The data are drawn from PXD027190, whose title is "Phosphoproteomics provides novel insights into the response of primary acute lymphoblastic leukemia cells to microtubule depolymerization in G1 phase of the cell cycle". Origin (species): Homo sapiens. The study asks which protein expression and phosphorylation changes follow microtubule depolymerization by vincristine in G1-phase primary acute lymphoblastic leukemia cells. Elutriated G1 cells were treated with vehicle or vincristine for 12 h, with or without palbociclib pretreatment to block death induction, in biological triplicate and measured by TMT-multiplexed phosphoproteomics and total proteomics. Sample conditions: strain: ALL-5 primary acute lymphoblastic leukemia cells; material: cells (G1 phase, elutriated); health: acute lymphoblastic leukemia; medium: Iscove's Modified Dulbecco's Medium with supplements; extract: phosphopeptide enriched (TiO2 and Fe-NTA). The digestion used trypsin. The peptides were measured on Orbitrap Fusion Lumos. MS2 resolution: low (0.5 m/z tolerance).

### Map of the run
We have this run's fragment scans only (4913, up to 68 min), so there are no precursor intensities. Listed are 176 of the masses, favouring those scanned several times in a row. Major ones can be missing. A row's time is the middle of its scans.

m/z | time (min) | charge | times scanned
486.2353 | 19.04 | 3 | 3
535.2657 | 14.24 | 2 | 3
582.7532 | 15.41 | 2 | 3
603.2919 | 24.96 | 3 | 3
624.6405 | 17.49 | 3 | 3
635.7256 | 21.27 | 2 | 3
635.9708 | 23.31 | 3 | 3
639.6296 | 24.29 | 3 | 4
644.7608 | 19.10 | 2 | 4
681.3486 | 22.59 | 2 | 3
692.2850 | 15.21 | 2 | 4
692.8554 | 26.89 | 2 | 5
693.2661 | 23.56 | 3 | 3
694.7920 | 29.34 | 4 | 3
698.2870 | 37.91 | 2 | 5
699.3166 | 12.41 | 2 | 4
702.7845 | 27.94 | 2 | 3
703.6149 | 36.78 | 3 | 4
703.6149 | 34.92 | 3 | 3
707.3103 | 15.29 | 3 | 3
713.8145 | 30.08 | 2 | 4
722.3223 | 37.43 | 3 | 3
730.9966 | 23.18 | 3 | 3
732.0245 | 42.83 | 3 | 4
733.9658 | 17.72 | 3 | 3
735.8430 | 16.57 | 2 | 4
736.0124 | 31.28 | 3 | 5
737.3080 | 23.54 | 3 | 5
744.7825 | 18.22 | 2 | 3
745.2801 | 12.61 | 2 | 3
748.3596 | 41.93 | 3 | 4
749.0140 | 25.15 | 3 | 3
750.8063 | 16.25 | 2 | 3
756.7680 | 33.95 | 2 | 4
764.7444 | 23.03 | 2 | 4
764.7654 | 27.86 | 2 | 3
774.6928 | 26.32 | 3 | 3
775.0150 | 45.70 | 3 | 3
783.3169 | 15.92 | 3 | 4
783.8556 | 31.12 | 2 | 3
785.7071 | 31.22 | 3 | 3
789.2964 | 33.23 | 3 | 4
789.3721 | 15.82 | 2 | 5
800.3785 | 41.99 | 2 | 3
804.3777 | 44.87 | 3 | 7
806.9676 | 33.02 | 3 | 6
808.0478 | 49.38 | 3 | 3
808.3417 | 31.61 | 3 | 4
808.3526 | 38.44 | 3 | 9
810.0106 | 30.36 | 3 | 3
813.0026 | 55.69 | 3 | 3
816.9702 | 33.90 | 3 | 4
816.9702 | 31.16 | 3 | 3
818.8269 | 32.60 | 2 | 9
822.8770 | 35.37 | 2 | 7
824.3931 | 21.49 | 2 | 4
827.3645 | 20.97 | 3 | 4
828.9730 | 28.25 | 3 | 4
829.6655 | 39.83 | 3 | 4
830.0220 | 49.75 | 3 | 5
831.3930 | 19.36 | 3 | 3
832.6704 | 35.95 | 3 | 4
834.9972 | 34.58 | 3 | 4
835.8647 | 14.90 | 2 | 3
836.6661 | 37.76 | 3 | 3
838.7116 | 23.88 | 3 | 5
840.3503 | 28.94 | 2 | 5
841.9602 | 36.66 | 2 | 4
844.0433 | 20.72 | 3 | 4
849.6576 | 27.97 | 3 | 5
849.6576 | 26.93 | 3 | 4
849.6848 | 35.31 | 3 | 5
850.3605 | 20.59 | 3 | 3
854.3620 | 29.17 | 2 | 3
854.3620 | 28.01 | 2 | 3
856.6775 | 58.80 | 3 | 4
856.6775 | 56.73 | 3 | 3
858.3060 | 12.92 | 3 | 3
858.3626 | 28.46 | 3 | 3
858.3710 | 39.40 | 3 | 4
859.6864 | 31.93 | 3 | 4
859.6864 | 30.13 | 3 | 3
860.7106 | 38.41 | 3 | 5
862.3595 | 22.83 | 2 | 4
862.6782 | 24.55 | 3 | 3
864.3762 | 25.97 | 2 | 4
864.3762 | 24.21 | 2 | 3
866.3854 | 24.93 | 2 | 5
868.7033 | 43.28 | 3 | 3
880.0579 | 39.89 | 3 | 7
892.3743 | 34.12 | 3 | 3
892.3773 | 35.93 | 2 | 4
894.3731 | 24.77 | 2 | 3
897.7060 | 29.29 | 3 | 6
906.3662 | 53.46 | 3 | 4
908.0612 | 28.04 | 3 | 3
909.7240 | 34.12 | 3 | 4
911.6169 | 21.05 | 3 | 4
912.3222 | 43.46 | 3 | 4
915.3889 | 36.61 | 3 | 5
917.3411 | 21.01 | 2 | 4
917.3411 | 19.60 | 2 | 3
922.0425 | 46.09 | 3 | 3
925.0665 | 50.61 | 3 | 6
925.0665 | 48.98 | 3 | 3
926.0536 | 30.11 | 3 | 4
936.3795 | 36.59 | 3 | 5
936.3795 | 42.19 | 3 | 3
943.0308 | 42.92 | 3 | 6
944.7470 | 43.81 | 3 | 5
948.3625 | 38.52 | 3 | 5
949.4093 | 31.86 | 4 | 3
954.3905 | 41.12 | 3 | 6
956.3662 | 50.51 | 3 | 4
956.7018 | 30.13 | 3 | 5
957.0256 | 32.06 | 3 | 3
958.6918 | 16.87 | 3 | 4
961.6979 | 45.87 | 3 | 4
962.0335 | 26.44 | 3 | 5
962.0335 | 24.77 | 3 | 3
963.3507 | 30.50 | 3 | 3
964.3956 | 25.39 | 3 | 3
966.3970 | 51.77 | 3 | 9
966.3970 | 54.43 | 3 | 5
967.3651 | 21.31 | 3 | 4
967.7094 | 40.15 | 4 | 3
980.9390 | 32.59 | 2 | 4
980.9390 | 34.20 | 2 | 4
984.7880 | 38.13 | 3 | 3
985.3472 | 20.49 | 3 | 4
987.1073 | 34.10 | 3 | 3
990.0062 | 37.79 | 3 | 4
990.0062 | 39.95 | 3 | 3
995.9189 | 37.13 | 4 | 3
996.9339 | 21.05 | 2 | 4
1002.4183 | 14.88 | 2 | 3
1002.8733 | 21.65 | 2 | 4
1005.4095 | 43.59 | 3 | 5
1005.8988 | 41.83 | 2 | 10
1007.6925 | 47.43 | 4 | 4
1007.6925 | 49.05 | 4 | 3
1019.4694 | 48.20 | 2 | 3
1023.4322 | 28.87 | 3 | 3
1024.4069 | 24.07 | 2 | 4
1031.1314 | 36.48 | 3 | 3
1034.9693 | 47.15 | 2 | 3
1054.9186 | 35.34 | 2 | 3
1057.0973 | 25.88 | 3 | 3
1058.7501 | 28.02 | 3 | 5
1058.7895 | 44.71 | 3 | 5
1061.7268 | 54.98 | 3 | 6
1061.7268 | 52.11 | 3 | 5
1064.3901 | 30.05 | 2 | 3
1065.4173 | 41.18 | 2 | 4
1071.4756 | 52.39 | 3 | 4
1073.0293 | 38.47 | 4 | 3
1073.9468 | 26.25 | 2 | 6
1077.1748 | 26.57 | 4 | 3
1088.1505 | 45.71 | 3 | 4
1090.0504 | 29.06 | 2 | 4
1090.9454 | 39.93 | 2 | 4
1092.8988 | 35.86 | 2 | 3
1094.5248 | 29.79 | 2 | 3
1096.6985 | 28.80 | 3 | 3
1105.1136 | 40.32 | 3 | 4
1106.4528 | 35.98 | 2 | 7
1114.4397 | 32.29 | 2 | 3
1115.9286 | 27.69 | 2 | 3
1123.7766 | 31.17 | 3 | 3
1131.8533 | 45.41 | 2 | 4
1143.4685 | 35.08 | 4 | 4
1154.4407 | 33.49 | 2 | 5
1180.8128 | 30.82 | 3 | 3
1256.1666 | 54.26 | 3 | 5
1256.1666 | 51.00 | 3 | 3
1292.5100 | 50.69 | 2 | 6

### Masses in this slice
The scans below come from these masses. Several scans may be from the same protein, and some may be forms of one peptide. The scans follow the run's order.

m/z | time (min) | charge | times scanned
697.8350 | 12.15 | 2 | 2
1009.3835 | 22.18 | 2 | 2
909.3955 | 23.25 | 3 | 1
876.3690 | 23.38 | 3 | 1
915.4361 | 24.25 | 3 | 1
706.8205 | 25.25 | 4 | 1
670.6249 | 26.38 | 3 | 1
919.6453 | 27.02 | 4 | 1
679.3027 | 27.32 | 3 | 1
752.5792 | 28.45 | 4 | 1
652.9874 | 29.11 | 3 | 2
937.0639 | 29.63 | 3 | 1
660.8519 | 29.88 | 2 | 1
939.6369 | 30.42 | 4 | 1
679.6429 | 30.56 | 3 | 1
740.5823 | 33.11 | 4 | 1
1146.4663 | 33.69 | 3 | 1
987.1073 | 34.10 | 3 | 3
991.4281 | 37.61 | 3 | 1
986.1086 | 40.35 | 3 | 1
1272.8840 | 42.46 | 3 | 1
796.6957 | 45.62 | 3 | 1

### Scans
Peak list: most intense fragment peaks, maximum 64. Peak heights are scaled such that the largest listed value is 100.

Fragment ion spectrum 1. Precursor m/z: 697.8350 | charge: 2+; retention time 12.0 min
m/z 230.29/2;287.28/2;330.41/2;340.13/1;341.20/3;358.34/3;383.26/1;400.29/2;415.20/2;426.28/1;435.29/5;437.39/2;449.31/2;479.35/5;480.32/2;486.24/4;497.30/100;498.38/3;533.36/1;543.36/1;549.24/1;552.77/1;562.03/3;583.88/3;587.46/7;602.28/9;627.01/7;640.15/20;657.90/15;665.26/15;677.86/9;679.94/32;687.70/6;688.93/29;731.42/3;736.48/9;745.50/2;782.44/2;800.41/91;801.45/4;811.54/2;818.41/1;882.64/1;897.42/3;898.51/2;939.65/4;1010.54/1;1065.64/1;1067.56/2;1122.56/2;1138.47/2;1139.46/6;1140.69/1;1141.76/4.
Peptide matches:
1) [TMT6plex]-GAGATSGS[Phospho]PPAGR | 90%
2) [TMT6plex]-GAGATS[Phospho]GSPPAGR | 5%
Protein: Methylated-DNA--protein-cysteine methyltransferase (MGMT, P16455)
Matched peaks under the best match:
- b1, 287.28
- b2, 358.34
- y5-H2O, 479.35
- b4, 486.24
- y5, 497.30
- y5 13C, 498.38
- b5, 587.46
- prec-H2O^2+, 688.93
- b7, 731.42
- b8-H3PO4, 800.41
- b8-H3PO4 13C, 801.45
- y9-H3PO4, 811.54
- b9-H3PO4, 897.42
- y11-H3PO4, 939.65
- y12-H3PO4, 1010.54
- b11-H3PO4, 1065.64
- b12-H3PO4, 1122.56

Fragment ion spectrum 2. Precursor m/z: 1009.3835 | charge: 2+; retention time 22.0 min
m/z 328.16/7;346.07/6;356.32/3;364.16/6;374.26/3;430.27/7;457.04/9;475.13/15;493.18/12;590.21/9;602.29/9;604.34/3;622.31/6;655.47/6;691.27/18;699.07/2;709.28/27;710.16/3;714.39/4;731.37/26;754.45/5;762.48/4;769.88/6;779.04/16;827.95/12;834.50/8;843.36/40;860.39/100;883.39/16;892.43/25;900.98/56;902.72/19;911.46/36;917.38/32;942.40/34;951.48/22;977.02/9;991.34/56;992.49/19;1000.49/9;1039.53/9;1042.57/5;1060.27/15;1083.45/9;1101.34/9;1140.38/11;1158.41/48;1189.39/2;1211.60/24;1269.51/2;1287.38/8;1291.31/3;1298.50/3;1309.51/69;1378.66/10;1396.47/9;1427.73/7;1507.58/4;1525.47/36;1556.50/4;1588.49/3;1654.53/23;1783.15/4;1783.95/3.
Peptide matches:
1) [TMT6plex]-AEGDEEGPS[Phospho]GASEEEDT | 99%
Protein: Tripartite motif-containing protein 44 (TRIM44, Q96DX7)
Matched peaks:
- y3-H2O, 346.07
- y3, 364.16
- b2, 430.27
- y4-H2O, 475.13
- y4, 493.18
- b4, 602.29
- y5-H2O, 604.34
- y5, 622.31
- y6-H2O, 691.27
- y6, 709.28
- y6 13C, 710.16
- b5, 731.37
- b15-H3PO4^2+ or b6-NH3, 843.36
- b6, 860.39
- b16-H3PO4^2+, 900.98
- b7, 917.38
- prec-H2O^2+, 1000.49
- y11-H3PO4, 1060.27
- b9-H3PO4, 1083.45
- y10, 1101.34
- y11-H2O or b10-H3PO4, 1140.38
- y11, 1158.41
- y12-H3PO4, 1189.39
- b11-H3PO4, 1211.60
- y12-H2O, 1269.51
- y12, 1287.38
- b12-H3PO4, 1298.50
- b11, 1309.51
- b12-H2O, 1378.66
- b12, 1396.47
- b13-H3PO4, 1427.73
- b13-H2O, 1507.58
- b13, 1525.47
- y15, 1588.49
- b14, 1654.53

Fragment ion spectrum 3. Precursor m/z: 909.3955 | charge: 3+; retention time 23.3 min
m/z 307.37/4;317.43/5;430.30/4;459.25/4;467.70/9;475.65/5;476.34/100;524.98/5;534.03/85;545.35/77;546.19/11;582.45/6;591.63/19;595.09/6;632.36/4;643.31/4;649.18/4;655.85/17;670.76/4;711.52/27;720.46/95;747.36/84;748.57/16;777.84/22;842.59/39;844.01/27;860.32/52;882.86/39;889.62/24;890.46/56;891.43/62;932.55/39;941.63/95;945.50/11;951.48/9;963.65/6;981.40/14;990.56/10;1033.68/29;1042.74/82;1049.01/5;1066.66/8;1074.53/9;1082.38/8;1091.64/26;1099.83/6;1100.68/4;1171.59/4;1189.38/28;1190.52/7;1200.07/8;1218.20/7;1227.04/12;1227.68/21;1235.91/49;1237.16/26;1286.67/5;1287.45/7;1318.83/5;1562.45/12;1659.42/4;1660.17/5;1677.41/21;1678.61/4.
Peptide matches:
1) [TMT6plex]-SLDSDES[Phospho]EDEEDDYQQK[TMT6plex]R | 99%
Protein: 28 kDa heat- and acid-stable phosphoprotein (PDAP1, Q13442)
Matched peaks:
- b1, 317.43
- b2, 430.30
- y5^2+, 476.34
- y6^2+, 534.03
- b3, 545.35
- b3 13C, 546.19
- y7^2+, 591.63
- b4, 632.36
- y3-NH3, 643.31
- y8^2+, 655.85
- y9-H2O^2+, 711.52
- y9^2+, 720.46
- b5, 747.36
- y10^2+, 777.84
- y11^2+, 842.59
- y13-H3PO4^2+, 941.63
- b7-H3PO4, 945.50
- y5, 951.48
- y13-H2O^2+, 981.40
- y13^2+, 990.56
- b15^2+, 1033.68
- y15-H3PO4^2+, 1042.74
- b16-H3PO4^2+, 1049.01
- y6, 1066.66
- b8-H3PO4, 1074.53
- y15-H2O^2+, 1082.38
- y15^2+, 1091.64
- y16-H3PO4^2+, 1099.83
- b9-H3PO4, 1189.38
- b9-H3PO4 13C, 1190.52
- b17-H3PO4^2+, 1227.68
- b9, 1287.45

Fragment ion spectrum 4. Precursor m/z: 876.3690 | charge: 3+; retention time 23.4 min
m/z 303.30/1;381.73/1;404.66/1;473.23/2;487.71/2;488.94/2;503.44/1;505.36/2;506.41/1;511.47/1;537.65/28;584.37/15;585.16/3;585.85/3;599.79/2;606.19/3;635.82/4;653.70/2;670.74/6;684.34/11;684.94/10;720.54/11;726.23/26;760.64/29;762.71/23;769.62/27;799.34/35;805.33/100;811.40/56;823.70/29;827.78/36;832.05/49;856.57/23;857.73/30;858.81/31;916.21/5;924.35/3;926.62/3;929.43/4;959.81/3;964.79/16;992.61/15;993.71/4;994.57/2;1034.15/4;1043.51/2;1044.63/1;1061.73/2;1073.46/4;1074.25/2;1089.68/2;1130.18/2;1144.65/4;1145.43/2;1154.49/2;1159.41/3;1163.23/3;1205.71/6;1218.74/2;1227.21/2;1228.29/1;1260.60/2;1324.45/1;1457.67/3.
Peptide matches: no reliable match

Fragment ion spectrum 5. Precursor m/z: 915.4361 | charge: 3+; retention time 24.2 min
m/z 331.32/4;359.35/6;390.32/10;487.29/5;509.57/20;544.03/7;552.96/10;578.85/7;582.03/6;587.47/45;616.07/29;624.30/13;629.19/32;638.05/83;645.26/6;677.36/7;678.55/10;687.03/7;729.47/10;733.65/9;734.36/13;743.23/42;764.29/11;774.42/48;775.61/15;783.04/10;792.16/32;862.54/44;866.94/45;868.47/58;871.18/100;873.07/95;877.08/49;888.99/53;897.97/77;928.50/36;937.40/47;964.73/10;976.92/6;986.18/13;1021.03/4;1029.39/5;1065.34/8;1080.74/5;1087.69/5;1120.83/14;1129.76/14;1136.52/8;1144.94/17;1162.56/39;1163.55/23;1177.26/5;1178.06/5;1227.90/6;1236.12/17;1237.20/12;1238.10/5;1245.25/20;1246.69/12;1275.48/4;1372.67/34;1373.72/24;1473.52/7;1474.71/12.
Peptide matches:
1) [TMT6plex]-EQGTESRSS[Phospho]TPLPTISSSAENTR | 45%
2) [TMT6plex]-EQGTESRS[Phospho]STPLPTISSSAENTR | 25%
3) [TMT6plex]-EQGTESRSST[Phospho]PLPTISSSAENTR | 20%
4) [TMT6plex]-EQGTES[Phospho]RSSTPLPTISSSAENTR | 5%
Protein: Lamina-associated polypeptide 2, isoforms beta/gamma (TMPO, P42167)
Matched peaks under the best match:
- a1, 331.32
- b1, 359.35
- y3, 390.32
- b2, 487.29
- b7^2+, 509.57
- b8^2+, 552.96
- y11^2+, 582.03
- b9-H3PO4^2+, 587.47
- b10-H3PO4^2+ or y12^2+, 638.05
- b4, 645.26
- y6, 677.36
- y20^3+, 734.36
- b12-H3PO4^2+, 743.23
- y7, 764.29
- b5, 774.42
- b5 13C, 775.61
- b12-H2O^2+, 783.04
- b12^2+, 792.16
- y9, 964.73
- y18-H2O^2+, 976.92
- y18^2+, 986.18
- b18-H3PO4^2+, 1029.39
- y21-H3PO4^2+, 1080.74
- y21^2+, 1129.76
- y22-H3PO4^2+, 1144.94
- y11, 1162.56
- y11 13C, 1163.55
- b20^2+, 1178.06
- y12, 1275.48
- y13 or b10, 1372.67

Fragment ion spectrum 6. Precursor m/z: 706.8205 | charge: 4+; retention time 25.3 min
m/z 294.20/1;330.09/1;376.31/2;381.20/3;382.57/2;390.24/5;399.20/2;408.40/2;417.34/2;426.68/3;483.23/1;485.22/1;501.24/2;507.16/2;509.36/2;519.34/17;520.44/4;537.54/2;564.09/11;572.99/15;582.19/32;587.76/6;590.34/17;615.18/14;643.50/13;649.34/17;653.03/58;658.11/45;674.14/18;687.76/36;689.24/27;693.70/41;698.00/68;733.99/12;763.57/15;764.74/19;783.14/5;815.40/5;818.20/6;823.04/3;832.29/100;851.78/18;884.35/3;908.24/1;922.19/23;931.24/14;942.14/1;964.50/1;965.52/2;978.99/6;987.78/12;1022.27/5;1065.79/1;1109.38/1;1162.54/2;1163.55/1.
Peptide matches:
1) [TMT6plex]-EQGTESRSS[Phospho]T[Phospho]PLPTISSSAENTR | 25%
2) [TMT6plex]-EQGTESRS[Phospho]ST[Phospho]PLPTISSSAENTR | 20%
3) [TMT6plex]-EQGTESRS[Phospho]S[Phospho]TPLPTISSSAENTR | 10%
4) [TMT6plex]-EQGTES[Phospho]RSST[Phospho]PLPTISSSAENTR | 10%
Protein: Lamina-associated polypeptide 2, isoforms beta/gamma (TMPO, P42167), if the peptide is right
Matched peaks under the best match:
- y3, 390.24
- y8^2+, 426.68
- b7^2+, 509.36
- y4, 519.34
- y4 13C, 520.44
- y11-H2O^2+, 572.99
- y11^2+, 582.19
- b9-H3PO4^2+, 587.76
- y5, 590.34
- y7, 764.74
- b12-H3PO4^2+, 783.14
- b12^2+, 832.29
- b14-H2O^2+, 922.19
- b14^2+, 931.24
- b15^2+, 987.78
- b16-H2O^2+, 1022.27

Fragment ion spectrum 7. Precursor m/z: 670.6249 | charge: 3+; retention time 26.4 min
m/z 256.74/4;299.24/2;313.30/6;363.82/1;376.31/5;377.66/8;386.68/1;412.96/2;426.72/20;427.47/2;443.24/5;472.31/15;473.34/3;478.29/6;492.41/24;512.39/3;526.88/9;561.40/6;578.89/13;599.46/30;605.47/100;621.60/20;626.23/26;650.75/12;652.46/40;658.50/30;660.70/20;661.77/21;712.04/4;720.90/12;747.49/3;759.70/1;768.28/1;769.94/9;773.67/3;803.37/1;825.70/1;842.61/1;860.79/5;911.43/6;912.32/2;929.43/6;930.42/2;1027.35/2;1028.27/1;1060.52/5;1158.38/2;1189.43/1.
Peptide matches:
1) [TMT6plex]-RGS[Phospho]LEMS[Phospho]SDGEPLSR | 90%
2) [TMT6plex]-RGS[Phospho]LEMSS[Phospho]DGEPLSR | 10%
Protein: Zinc finger protein AEBP2 (AEBP2, Q6ZN18)
Matched peaks under the best match:
- b3-H3PO4^2+, 256.74
- b4-H3PO4^2+, 313.30
- b5-H3PO4^2+, 377.66
- b5^2+, 426.72
- y4, 472.31
- y4 13C, 473.34
- b6^2+, 492.41
- b3-H3PO4, 512.39
- b7-H3PO4^2+, 526.88
- y6, 658.50
- b11-H3PO4^2+, 720.90
- b11^2+, 769.94
- y7, 773.67
- y9-H3PO4, 929.43
- y9-H3PO4 13C, 930.42
- y9, 1027.35
- y9 13C, 1028.27
- y10-H3PO4, 1060.52

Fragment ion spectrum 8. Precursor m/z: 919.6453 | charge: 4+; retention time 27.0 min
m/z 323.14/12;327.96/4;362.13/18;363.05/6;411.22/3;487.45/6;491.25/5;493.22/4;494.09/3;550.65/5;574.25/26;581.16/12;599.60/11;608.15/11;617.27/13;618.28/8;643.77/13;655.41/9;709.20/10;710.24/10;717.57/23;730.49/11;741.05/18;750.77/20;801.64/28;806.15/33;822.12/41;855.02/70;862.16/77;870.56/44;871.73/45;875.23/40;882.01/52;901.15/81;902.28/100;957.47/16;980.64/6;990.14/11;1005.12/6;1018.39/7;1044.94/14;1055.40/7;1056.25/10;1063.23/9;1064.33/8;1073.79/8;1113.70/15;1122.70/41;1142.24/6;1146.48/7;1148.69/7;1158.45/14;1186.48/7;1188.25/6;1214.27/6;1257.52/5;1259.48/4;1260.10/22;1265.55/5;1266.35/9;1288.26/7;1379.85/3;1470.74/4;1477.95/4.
Against scan 2, the neutral mass is about 1657.80 Da heavier. The peaks in common include scan 2's y4, y6 and y11.
Peptide matches:
1) [TMT6plex]-EQLDTSNESAEPK[TMT6plex]AEGDEEGPS[Phospho]GASEEEDT | 60%
2) [TMT6plex]-EQLDTSNESAEPK[TMT6plex]AEGDEEGPSGAS[Phospho]EEEDT | 20%
Protein: Tripartite motif-containing protein 44 (TRIM44, Q96DX7), if the peptide is right
Matched peaks under the best match:
- b2, 487.45
- y4, 493.22
- b9^2+, 617.27
- y6, 709.20
- b11^2+, 717.57
- b15^2+, 1044.94
- b8, 1146.48
- y11, 1158.45
- b19^2+, 1259.48
- y22^2+, 1265.55
- b20^2+, 1288.26

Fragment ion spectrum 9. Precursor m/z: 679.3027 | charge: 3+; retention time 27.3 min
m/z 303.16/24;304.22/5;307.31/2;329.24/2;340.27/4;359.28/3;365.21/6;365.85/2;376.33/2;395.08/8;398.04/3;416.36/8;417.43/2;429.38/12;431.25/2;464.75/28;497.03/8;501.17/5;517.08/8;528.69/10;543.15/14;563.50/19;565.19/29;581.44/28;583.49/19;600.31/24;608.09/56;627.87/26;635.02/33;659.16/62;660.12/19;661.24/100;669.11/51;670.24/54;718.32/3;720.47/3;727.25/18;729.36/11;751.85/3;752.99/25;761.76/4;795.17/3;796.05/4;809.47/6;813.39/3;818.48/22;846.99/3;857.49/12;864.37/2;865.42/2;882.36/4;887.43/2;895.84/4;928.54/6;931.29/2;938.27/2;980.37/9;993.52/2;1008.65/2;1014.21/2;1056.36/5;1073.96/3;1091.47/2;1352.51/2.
Peptide matches:
1) [TMT6plex]-EAAVEQAQS[Phospho]ETS[Phospho]LGAR | 95%
Protein: Isoform C of DnaJ homolog subfamily B member 6 (DNAJB6, O75190-3)
Matched peaks:
- y3, 303.16
- b1, 359.28
- y4, 416.36
- y4 13C, 417.43
- b6^2+, 429.38
- b7^2+, 464.75
- b3, 501.17
- b8^2+, 528.69
- b9-H3PO4^2+, 563.50
- y5-H2O, 565.19
- y10-H2O^2+, 581.44
- b4, 600.31
- b10-H3PO4^2+, 627.87
- y12-H3PO4^2+, 670.24
- b11-H2O^2+, 718.32
- b11^2+, 727.25
- b5, 729.36
- b12-H3PO4^2+, 761.76
- y7, 813.39
- b13-H3PO4^2+, 818.48
- b14-H3PO4^2+, 846.99
- b6, 857.49
- b14^2+, 895.84
- b7, 928.54
- y8, 980.37
- b10, 1352.51

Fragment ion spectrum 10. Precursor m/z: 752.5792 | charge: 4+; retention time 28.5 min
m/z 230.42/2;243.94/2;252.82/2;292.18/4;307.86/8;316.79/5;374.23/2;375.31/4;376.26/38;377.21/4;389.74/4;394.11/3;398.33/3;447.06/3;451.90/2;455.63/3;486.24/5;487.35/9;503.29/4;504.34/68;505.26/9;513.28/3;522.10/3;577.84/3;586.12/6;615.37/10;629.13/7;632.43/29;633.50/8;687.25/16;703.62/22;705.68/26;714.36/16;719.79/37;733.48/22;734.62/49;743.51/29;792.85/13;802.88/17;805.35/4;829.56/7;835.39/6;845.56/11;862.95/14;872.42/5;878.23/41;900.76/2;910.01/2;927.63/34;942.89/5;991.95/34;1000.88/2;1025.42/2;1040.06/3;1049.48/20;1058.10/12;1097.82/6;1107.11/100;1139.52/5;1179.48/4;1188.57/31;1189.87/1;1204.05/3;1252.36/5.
Peptide matches:
1) [TMT6plex]-K[TMT6plex]SLDS[Phospho]DES[Phospho]EDEEDDYQQK[TMT6plex] | 80%
2) [TMT6plex]-K[TMT6plex]S[Phospho]LDSDES[Phospho]EDEEDDYQQK[TMT6plex] | 10%
3) [TMT6plex]-K[TMT6plex]S[Phospho]LDS[Phospho]DESEDEEDDYQQK[TMT6plex] | 10%
Protein: 28 kDa heat- and acid-stable phosphoprotein (PDAP1, Q13442)
Matched peaks under the best match:
- y2^2+, 252.82
- y3^2+, 316.79
- y1, 376.26
- y1 13C, 377.21
- y4^2+, 398.33
- b4^2+, 451.90
- y2-NH3, 487.35
- y2, 504.34
- y2 13C, 505.26
- y6^2+, 513.28
- y7^2+, 577.84
- y3-NH3, 615.37
- y3, 632.43
- y3 13C, 633.50
- b9^2+, 805.35
- b10^2+, 862.95
- b11^2+, 927.63
- b12-H3PO4^2+, 942.89
- b12^2+, 991.95
- b13-H3PO4^2+, 1000.88
- y6, 1025.42
- b13^2+, 1049.48
- b14-H3PO4^2+, 1058.10
- b14^2+, 1107.11
- b15-H3PO4^2+, 1139.52
- b15-H2O^2+, 1179.48
- b15^2+, 1188.57

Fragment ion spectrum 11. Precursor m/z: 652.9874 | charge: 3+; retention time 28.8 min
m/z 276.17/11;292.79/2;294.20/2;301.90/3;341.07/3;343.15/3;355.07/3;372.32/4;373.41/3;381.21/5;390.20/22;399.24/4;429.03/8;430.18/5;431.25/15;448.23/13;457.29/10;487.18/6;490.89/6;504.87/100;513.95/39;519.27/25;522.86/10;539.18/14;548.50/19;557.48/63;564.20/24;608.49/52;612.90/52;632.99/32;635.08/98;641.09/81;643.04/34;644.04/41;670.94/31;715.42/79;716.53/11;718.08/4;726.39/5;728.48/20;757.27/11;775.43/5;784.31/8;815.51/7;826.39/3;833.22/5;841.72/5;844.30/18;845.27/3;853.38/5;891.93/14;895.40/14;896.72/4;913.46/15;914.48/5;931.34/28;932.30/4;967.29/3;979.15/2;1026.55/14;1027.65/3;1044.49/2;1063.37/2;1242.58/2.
Peptide matches:
1) [TMT6plex]-SSTPLPTISSS[Phospho]AENTR | 85%
2) [TMT6plex]-SSTPLPTISS[Phospho]SAENTR | 10%
Protein: Lamina-associated polypeptide 2, isoforms beta/gamma (TMPO, P42167)
Matched peaks under the best match:
- y2, 276.17
- y3, 390.20
- y8-H2O^2+ or b7^2+, 457.29
- b3-H2O, 487.18
- b8-H2O^2+, 504.87
- b8^2+, 513.95
- y4, 519.27
- y9^2+, 522.86
- b9-H2O^2+, 548.50
- b9^2+, 557.48
- y10-H2O^2+, 564.20
- y11-H2O^2+, 612.90
- b12-H3PO4^2+, 670.94
- b5, 715.42
- b5 13C, 716.53
- y14-H3PO4^2+, 728.48
- y6, 757.27
- b13-H2O^2+, 775.43
- b13^2+, 784.31
- y7-H2O, 826.39
- y7, 844.30
- y7 13C, 845.27
- b15^2+, 891.93
- b7-H2O, 895.40
- b7, 913.46
- b7 13C, 914.48
- y8, 931.34
- y8 13C, 932.30
- b8, 1026.55
- b8 13C, 1027.65
- y9, 1044.49
- y11, 1242.58

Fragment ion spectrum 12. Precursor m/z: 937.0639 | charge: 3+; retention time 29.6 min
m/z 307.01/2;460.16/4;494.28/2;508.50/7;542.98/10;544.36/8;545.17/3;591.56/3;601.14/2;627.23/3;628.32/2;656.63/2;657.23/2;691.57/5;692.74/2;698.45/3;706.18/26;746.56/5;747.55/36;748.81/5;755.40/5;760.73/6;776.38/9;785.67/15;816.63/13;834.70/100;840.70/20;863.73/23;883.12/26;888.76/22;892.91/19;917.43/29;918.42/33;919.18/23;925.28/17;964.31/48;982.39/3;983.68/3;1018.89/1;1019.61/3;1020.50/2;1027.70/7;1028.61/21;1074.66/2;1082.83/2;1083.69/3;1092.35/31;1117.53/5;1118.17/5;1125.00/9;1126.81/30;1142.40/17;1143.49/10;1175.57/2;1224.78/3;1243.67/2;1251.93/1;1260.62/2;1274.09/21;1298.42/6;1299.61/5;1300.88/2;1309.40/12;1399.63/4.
Peptide matches:
1) [TMT6plex]-QGADREES[Phospho]PMTGVC[Carbamidomethyl]VQQS[Phospho]PVASS | 95%
Protein: Dual specificity tyrosine-phosphorylation-regulated kinase 1A (DYRK1A, Q13627)
Matched peaks:
- y5, 460.16
- b7^2+, 508.50
- b8-H3PO4^2+, 542.98
- y6, 627.23
- y7-H3PO4, 657.23
- b10^2+, 706.18
- b11-H2O^2+, 747.55
- y7, 755.40
- b13-H3PO4^2+, 785.67
- b13^2+, 834.70
- y8, 883.12
- b15^2+, 964.31
- y9, 982.39
- b17^2+, 1092.35
- b18-H3PO4^2+, 1126.81
- y10, 1142.40
- y10 13C, 1143.49
- b20-H3PO4^2+, 1224.78
- y12, 1298.42
- y12 13C, 1299.61
- b21^2+, 1309.40
- y13, 1399.63

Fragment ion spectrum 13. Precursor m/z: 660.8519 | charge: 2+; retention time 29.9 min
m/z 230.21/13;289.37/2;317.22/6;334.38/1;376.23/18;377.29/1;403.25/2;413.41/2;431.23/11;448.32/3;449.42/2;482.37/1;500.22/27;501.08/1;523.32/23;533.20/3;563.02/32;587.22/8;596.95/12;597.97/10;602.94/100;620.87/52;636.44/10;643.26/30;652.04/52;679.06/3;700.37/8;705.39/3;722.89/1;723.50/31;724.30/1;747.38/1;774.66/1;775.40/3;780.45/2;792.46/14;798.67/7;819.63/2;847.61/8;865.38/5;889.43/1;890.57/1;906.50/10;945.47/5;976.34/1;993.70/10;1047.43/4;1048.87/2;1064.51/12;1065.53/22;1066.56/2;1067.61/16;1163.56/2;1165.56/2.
Peptide matches:
1) [TMT6plex]-SNS[Phospho]SLFK[TMT6plex] | 95%
Protein: Transient receptor potential cation channel subfamily M member 2 (TRPM2, O94759)
Matched peaks:
- a1, 289.37
- b1, 317.22
- y1, 376.23
- y1 13C, 377.29
- a2, 403.25
- b2-H2O, 413.41
- b2, 431.23
- b3-H3PO4, 500.22
- b3-H3PO4 13C, 501.08
- y2, 523.32
- b4-H3PO4, 587.22
- y3, 636.44
- prec-H2O^2+, 652.04
- b5-H3PO4, 700.37
- y4-H2O, 705.39
- y4, 723.50
- y5-H3PO4, 792.46
- b6-H3PO4, 847.61
- y6-H3PO4, 906.50
- b6, 945.47

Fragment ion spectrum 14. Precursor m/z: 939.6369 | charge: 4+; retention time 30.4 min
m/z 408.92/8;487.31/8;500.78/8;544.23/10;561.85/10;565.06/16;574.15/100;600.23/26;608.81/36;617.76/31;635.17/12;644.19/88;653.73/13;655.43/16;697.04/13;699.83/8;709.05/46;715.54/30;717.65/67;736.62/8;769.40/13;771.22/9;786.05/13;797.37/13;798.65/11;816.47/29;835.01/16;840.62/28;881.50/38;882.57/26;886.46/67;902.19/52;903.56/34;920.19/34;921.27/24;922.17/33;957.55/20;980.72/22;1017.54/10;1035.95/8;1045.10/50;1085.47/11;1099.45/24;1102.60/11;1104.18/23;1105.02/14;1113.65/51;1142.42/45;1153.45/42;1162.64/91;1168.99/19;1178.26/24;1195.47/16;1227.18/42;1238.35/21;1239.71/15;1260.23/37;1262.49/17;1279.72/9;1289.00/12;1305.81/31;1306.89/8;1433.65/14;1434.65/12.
Peptide matches:
1) [TMT6plex]-EQLDTSNESAEPK[TMT6plex]AEGDEEGPS[Phospho]GAS[Phospho]EEEDT | 60%
2) [TMT6plex]-EQLDTSNESAEPK[TMT6plex]AEGDEEGPSGAS[Phospho]EEEDT[Phospho] | 10%
3) [TMT6plex]-EQLDTSNES[Phospho]AEPK[TMT6plex]AEGDEEGPS[Phospho]GASEEEDT | 5%
4) [TMT6plex]-EQLDTSNESAEPK[TMT6plex]AEGDEEGPS[Phospho]GASEEEDT[Phospho] | 5%
Protein: Tripartite motif-containing protein 44 (TRIM44, Q96DX7), if the peptide is right
Matched peaks under the best match:
- b5^2+, 408.92
- b2, 487.31
- b3, 600.23
- b4, 715.54
- y6-H2O, 771.22
- b5, 816.47
- b6, 903.56
- b7, 1017.54
- y18^2+, 1113.65
- b18^2+, 1195.47
- y11, 1238.35
- y22^2+, 1305.81
- b11, 1433.65
- b11 13C, 1434.65

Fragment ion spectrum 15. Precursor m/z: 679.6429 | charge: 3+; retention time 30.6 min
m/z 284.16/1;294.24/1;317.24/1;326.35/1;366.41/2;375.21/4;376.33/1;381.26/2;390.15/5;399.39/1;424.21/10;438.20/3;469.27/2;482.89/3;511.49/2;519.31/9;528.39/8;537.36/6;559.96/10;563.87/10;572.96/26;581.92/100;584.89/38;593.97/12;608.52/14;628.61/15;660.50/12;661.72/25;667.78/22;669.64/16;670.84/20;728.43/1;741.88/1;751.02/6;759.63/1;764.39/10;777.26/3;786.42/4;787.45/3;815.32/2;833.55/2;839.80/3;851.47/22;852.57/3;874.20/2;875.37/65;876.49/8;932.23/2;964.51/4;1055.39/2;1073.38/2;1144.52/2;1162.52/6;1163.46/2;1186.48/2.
Peptide matches:
1) [TMT6plex]-SS[Phospho]T[Phospho]PLPTISSSAENTR | 70%
2) [TMT6plex]-S[Phospho]S[Phospho]TPLPTISSSAENTR | 20%
3) [TMT6plex]-S[Phospho]ST[Phospho]PLPTISSSAENTR | 10%
Protein: Lamina-associated polypeptide 2, isoforms beta/gamma (TMPO, P42167)
Matched peaks under the best match:
- b1, 317.24
- y3, 390.15
- y9^2+, 482.89
- y4, 519.31
- b7^2+, 537.36
- y11-H2O^2+, 572.96
- y11^2+, 581.92
- b8-H2O^2+, 584.89
- b8^2+, 593.97
- b9-H2O^2+, 628.61
- b12-H2O^2+, 751.02
- y7, 764.39
- b13-H2O^2+, 815.32
- y8, 851.47
- y8 13C, 852.57
- b5, 875.37
- b5 13C, 876.49
- y9, 964.51
- b7-H2O, 1055.39
- y11, 1162.52
- y11 13C, 1163.46

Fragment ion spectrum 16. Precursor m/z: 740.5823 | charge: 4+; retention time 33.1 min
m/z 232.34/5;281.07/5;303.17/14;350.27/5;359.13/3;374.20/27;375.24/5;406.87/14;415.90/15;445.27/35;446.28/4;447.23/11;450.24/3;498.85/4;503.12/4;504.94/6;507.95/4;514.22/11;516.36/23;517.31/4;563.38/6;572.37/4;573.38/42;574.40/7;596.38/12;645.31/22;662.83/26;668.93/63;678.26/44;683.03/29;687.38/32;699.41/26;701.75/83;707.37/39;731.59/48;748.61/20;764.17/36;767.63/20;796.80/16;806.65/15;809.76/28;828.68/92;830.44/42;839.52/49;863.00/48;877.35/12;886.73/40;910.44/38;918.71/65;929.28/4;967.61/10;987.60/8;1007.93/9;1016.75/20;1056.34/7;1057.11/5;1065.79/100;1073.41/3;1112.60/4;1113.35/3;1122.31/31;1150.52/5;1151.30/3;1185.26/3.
Peptide matches:
1) [TMT6plex]-GPPDFS[Phospho]SDEEREPT[Phospho]PVLGSGAAAAGR | 60%
2) [TMT6plex]-GPPDFSS[Phospho]DEEREPTPVLGS[Phospho]GAAAAGR | 25%
Protein: Lamina-associated polypeptide 2, isoforms beta/gamma (TMPO, P42167)
Matched peaks under the best match:
- y3, 303.17
- y9^2+, 359.13
- y4, 374.20
- y4 13C, 375.24
- b6-H3PO4^2+ or y10-H2O^2+, 406.87
- y10^2+, 415.90
- y5, 445.27
- y5 13C, 446.28
- y6, 516.36
- y6 13C, 517.31
- y7, 573.38
- y7 13C, 574.40
- b4, 596.38
- y9-H2O, 699.41
- b11^2+, 764.17
- b12^2+, 828.68
- y10, 830.44
- b13^2+, 877.35
- b6, 910.44
- b14-H3PO4^2+, 918.71
- b14^2+, 967.61
- b16-H3PO4^2+ or y20-H2O^2+, 1016.75
- b16^2+, 1065.79
- b8, 1112.60
- b17^2+, 1122.31
- b18^2+, 1150.52

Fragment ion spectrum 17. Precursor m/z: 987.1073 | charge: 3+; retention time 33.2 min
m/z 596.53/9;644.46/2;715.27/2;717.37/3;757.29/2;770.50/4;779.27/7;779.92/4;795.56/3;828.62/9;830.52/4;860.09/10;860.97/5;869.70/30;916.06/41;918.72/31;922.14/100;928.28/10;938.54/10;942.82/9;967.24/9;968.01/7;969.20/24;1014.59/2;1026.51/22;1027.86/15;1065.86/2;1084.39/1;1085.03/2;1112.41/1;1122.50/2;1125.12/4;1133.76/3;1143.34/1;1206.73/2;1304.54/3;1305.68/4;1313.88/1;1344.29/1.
Peptide matches:
1) [TMT6plex]-GPPDFS[Phospho]SDEEREPT[Phospho]PVLGSGAAAAGR | 55%
2) [TMT6plex]-GPPDFSS[Phospho]DEEREPT[Phospho]PVLGSGAAAAGR | 35%
Protein: Lamina-associated polypeptide 2, isoforms beta/gamma (TMPO, P42167)
Matched peaks under the best match:
- b4, 596.53
- b12-H3PO4^2+, 779.27
- y16^2+, 795.56
- b12^2+, 828.62
- y10, 830.52
- y17^2+, 860.09
- b14-H3PO4^2+, 918.72
- b15-H3PO4^2+ or b14^2+, 967.24
- y12, 1026.51
- b8, 1112.41
- y22-H3PO4^2+, 1133.76
- y14-H3PO4, 1206.73
- y14, 1304.54

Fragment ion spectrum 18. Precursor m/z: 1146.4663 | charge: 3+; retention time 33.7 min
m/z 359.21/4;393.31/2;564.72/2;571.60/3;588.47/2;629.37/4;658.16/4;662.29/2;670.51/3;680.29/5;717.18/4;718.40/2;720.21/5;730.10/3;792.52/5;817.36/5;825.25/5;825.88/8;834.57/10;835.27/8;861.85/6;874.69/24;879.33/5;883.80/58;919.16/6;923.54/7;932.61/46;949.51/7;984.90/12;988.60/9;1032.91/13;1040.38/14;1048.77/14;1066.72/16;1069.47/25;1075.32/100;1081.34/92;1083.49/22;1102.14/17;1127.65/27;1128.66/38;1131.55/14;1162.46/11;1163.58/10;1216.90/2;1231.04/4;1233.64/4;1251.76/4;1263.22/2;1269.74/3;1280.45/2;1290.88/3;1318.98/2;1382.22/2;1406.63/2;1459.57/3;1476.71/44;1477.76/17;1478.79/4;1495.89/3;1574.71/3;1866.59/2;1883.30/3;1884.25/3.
Peptide matches:
1) [TMT6plex]-STFVQSPADAC[Carbamidomethyl]T[Phospho]PPDT[Phospho]SSAS[Phospho]EDEGSLRR | 25%
2) [TMT6plex]-STFVQSPADAC[Carbamidomethyl]T[Phospho]PPDTS[Phospho]SAS[Phospho]EDEGSLRR | 20%
3) [TMT6plex]-STFVQSPADAC[Carbamidomethyl]T[Phospho]PPDTSS[Phospho]AS[Phospho]EDEGSLRR | 10%
4) [TMT6plex]-STFVQSPADAC[Carbamidomethyl]T[Phospho]PPDT[Phospho]S[Phospho]SASEDEGSLRR | 10%
Protein: Disco-interacting protein 2 homolog B (DIP2B, Q9P265), if the peptide is right
Matched peaks under the best match:
- y6^2+, 359.21
- y9^2+, 564.72
- y5, 588.47
- b5, 792.52
- y15-H2O^2+, 874.69
- b6, 879.33
- y15^2+, 883.80
- y16-H2O^2+, 923.54
- y16^2+, 932.61
- b16^2+, 1032.91
- y9, 1128.66
- b9, 1162.46
- b9 13C, 1163.58
- y22-H3PO4^2+, 1231.04
- b10, 1233.64
- b12-H3PO4, 1476.71
- b12-H3PO4 13C, 1477.76
- b12, 1574.71

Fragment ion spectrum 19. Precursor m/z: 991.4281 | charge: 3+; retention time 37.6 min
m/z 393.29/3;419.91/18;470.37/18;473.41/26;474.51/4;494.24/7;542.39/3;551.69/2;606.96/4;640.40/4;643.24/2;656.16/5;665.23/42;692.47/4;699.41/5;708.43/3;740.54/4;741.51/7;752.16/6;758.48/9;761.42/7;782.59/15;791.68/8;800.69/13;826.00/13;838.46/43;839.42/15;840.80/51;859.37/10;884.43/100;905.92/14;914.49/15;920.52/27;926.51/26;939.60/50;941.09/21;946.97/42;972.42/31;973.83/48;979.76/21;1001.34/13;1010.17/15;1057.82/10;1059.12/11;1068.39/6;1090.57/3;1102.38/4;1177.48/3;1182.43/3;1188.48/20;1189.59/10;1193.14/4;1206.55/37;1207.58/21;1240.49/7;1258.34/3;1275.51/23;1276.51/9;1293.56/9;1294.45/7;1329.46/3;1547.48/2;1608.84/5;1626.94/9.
Peptide matches:
1) [TMT6plex]-YTPTS[Phospho]PSYSPS[Phospho]SPEYTPTS[Phospho]PK[TMT6plex] | 85%
2) [TMT6plex]-YTPTS[Phospho]PSYSPSS[Phospho]PEYTPT[Phospho]SPK[TMT6plex] | 10%
Protein: DNA-directed RNA polymerase II subunit RPB1 (POLR2A, P24928)
Matched peaks under the best match:
- b1, 393.29
- y5^2+, 419.91
- y6^2+, 470.37
- y2, 473.41
- y2 13C, 474.51
- b2, 494.24
- y3-H3PO4, 542.39
- y3, 640.40
- y4-H3PO4, 643.24
- y9^2+, 665.23
- b4, 692.47
- y10-H2O^2+, 699.41
- y10^2+, 708.43
- y5-H3PO4, 740.54
- y4, 741.51
- b5-H3PO4, 761.42
- y12-H3PO4^2+ or y11^2+, 791.68
- y5, 838.46
- y5 13C, 839.42
- y12^2+, 840.80
- b5, 859.37
- y6, 939.60
- y16^2+, 1057.82
- b16-H2O^2+, 1059.12
- b8-H2O, 1188.48
- b8-H2O 13C, 1189.59
- b8, 1206.55
- b8 13C, 1207.58
- b9-H2O, 1275.51
- b9-H2O 13C, 1276.51
- b9, 1293.56
- b9 13C, 1294.45

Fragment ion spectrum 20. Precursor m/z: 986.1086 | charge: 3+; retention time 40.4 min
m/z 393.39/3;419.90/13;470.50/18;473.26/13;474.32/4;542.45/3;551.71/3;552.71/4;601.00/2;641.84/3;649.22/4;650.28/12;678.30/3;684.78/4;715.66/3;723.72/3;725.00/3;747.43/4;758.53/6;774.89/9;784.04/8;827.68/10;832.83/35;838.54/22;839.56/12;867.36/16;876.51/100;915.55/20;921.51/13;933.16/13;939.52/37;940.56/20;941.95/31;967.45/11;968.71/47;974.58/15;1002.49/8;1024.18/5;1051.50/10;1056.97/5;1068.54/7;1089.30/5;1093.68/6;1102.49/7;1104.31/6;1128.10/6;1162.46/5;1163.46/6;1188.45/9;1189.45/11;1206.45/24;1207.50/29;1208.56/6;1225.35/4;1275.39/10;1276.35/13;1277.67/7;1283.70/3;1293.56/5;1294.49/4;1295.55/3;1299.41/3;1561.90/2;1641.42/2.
Peptide matches:
1) [TMT6plex]-YSPTS[Phospho]PTYSPTS[Phospho]PVYTPTS[Phospho]PK[TMT6plex] | 50%
2) [TMT6plex]-YS[Phospho]PTSPTYSPTS[Phospho]PVYTPTS[Phospho]PK[TMT6plex] | 35%
3) [TMT6plex]-Y[Phospho]SPTSPTYSPTS[Phospho]PVYTPTS[Phospho]PK[TMT6plex] | 5%
Protein: DNA-directed RNA polymerase II subunit RPB1 (POLR2A, P24928)
Matched peaks under the best match:
- y5^2+, 419.90
- y6^2+, 470.50
- y2, 473.26
- y2 13C, 474.32
- y3-H3PO4, 542.45
- y7^2+, 551.71
- a4 or y9^2+, 650.28
- b4, 678.30
- b5-H3PO4, 747.43
- y11-H2O^2+, 774.89
- y12^2+, 832.83
- y5, 838.54
- y5 13C, 839.56
- y13-NH3^2+ or y13-H2O^2+, 867.36
- y6-H2O, 921.51
- y6, 939.52
- y6 13C, 940.56
- y7, 1102.49
- b8-H2O, 1188.45
- b8, 1206.45
- b9-H2O, 1275.39
- b9, 1293.56
- b9 13C, 1294.49

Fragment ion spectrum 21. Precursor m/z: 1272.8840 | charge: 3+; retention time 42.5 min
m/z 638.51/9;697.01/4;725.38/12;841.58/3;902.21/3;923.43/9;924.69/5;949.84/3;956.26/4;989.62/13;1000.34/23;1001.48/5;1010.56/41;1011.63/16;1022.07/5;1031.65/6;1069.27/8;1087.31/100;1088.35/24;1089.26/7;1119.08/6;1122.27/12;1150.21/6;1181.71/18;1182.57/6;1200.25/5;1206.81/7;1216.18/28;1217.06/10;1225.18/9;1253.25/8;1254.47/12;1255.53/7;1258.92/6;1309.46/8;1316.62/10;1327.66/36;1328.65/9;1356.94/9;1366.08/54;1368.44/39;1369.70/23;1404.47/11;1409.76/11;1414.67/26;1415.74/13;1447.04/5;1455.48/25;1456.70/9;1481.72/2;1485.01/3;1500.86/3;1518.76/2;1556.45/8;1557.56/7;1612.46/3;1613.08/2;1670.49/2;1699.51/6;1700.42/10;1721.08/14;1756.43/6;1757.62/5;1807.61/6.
Peptide matches:
1) [TMT6plex]-GSTYSPTSPGYSPTSPTYSLTSPAISPDDS[Phospho]DEEN | 75%
2) [TMT6plex]-GSTYSPTSPGYSPTSPTYSLTSPAIS[Phospho]PDDSDEEN | 15%
Protein: DNA-directed RNA polymerase II subunit RPB1 (POLR2A, P24928)
Matched peaks under the best match:
- b5, 725.38
- y8-H3PO4, 902.21
- b7, 923.43
- y8, 1000.34
- y8 13C, 1001.48
- b8, 1010.56
- b8 13C, 1011.63
- b18-H2O^2+, 1022.07
- y9-H2O, 1069.27
- y9, 1087.31
- y9 13C, 1088.35
- b20-H2O^2+, 1122.27
- b21^2+, 1181.71
- y10, 1200.25
- b22-H2O^2+, 1216.18
- b22^2+, 1225.18
- y11-NH3, 1254.47
- y11-NH3 13C, 1255.53
- b24^2+, 1309.46
- b11, 1327.66
- b11 13C, 1328.65
- b25-H2O^2+, 1356.94
- b25^2+, 1366.08
- y12, 1368.44
- b12, 1414.67
- b12 13C, 1415.74
- y13, 1455.48
- y14, 1556.45
- y14 13C, 1557.56

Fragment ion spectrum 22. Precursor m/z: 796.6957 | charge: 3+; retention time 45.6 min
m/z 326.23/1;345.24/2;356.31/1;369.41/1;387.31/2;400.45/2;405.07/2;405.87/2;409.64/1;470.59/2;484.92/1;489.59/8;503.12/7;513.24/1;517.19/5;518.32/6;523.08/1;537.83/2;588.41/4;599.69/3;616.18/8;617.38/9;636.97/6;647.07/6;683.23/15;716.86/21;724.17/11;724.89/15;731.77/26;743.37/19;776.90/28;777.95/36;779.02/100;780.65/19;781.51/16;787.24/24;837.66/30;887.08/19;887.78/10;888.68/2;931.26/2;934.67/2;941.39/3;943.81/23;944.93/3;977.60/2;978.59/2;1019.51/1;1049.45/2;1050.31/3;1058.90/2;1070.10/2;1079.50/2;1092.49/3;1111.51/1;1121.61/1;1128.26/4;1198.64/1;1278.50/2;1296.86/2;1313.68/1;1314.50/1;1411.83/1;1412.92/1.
Peptide matches:
1) [TMT6plex]-TSVATQC[Carbamidomethyl]DPEEIIVLSDS[Phospho]D | 70%
2) [TMT6plex]-TSVATQC[Carbamidomethyl]DPEEIIVLS[Phospho]DSD | 20%
Protein: Death domain-associated protein 6 (DAXX, Q9UER7)
Matched peaks under the best match:
- y4-H3PO4, 405.07
- y4, 503.12
- b3, 517.19
- y5-H3PO4, 518.32
- b4, 588.41
- y5, 616.18
- y6-H3PO4, 617.38
- b11^2+, 724.17
- b12^2+, 780.65
- b13^2+, 837.66
- b14^2+, 887.08
- y8, 941.39
- b15^2+, 943.81
- b7, 977.60
- b7 13C, 978.59
- b8, 1092.49
- b18^2+, 1128.26
- y11-H3PO4, 1198.64
- y12-H3PO4, 1313.68

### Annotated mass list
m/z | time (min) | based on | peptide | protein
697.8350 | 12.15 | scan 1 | [TMT6plex]-GAGATSGS[Phospho]PPAGR (site uncertain) | MGMT
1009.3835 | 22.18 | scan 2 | [TMT6plex]-AEGDEEGPS[Phospho]GASEEEDT | TRIM44
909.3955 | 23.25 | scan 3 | [TMT6plex]-SLDSDES[Phospho]EDEEDDYQQK[TMT6plex]R | PDAP1
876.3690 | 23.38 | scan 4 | unknown | -
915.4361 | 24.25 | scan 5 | [TMT6plex]-EQGTESRSS[Phospho]TPLPTISSSAENTR (site uncertain) | TMPO
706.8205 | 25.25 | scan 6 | [TMT6plex]-EQGTESRSS[Phospho]T[Phospho]PLPTISSSAENTR (only a guess) | TMPO, if the peptide is right
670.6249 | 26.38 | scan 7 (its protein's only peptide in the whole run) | [TMT6plex]-RGS[Phospho]LEMS[Phospho]SDGEPLSR (site uncertain) | AEBP2 (rests on one peptide)
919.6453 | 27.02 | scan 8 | [TMT6plex]-EQLDTSNESAEPK[TMT6plex]AEGDEEGPS[Phospho]GASEEEDT (uncertain) | TRIM44, if the peptide is right
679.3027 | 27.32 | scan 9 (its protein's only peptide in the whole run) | [TMT6plex]-EAAVEQAQS[Phospho]ETS[Phospho]LGAR | DNAJB6 (rests on one peptide)
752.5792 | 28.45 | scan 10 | [TMT6plex]-K[TMT6plex]SLDS[Phospho]DES[Phospho]EDEEDDYQQK[TMT6plex] (site uncertain) | PDAP1
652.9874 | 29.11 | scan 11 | [TMT6plex]-SSTPLPTISSS[Phospho]AENTR (site uncertain) | TMPO
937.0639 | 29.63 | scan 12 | [TMT6plex]-QGADREES[Phospho]PMTGVC[Carbamidomethyl]VQQS[Phospho]PVASS | DYRK1A
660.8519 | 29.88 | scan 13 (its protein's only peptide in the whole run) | [TMT6plex]-SNS[Phospho]SLFK[TMT6plex] | TRPM2 (rests on one peptide)
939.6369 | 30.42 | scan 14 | [TMT6plex]-EQLDTSNESAEPK[TMT6plex]AEGDEEGPS[Phospho]GAS[Phospho]EEEDT (uncertain) | TRIM44, if the peptide is right
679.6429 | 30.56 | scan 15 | [TMT6plex]-SS[Phospho]T[Phospho]PLPTISSSAENTR (site uncertain) | TMPO
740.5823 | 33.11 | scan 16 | [TMT6plex]-GPPDFS[Phospho]SDEEREPT[Phospho]PVLGSGAAAAGR (site uncertain) | TMPO
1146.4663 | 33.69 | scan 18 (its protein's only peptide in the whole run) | [TMT6plex]-STFVQSPADAC[Carbamidomethyl]T[Phospho]PPDT[Phospho]SSAS[Phospho]EDEGSLRR (only a guess) | DIP2B, if the peptide is right (rests on one peptide)
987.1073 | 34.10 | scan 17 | [TMT6plex]-GPPDFS[Phospho]SDEEREPT[Phospho]PVLGSGAAAAGR (site uncertain) | TMPO
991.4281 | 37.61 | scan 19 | [TMT6plex]-YTPTS[Phospho]PSYSPS[Phospho]SPEYTPTS[Phospho]PK[TMT6plex] (site uncertain) | POLR2A
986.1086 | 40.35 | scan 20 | [TMT6plex]-YSPTS[Phospho]PTYSPTS[Phospho]PVYTPTS[Phospho]PK[TMT6plex] (site uncertain) | POLR2A
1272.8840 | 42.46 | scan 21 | [TMT6plex]-GSTYSPTSPGYSPTSPTYSLTSPAISPDDS[Phospho]DEEN (site uncertain) | POLR2A
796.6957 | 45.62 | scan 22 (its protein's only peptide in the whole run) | [TMT6plex]-TSVATQC[Carbamidomethyl]DPEEIIVLSDS[Phospho]D (site uncertain) | DAXX (rests on one peptide)

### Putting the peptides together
- Scans 3 and 10: 2 peptides of 28 kDa heat- and acid-stable phosphoprotein (PDAP1, Q13442). These scans cover residues 56-74 of its 181 residues.
- Scans 5, 11, 15, 16 and 17: 3 peptides of Lamina-associated polypeptide 2, isoforms beta/gamma (TMPO, P42167). These scans cover residues 61-86 and 151-173 of its 454 residues. Scan 6 may belong here too.
- Scans 19, 20 and 21: 3 peptides of DNA-directed RNA polymerase II subunit RPB1 (POLR2A, P24928). These scans cover residues 1839-1859, 1888-1908 and 1937-1970 of its 1970 residues.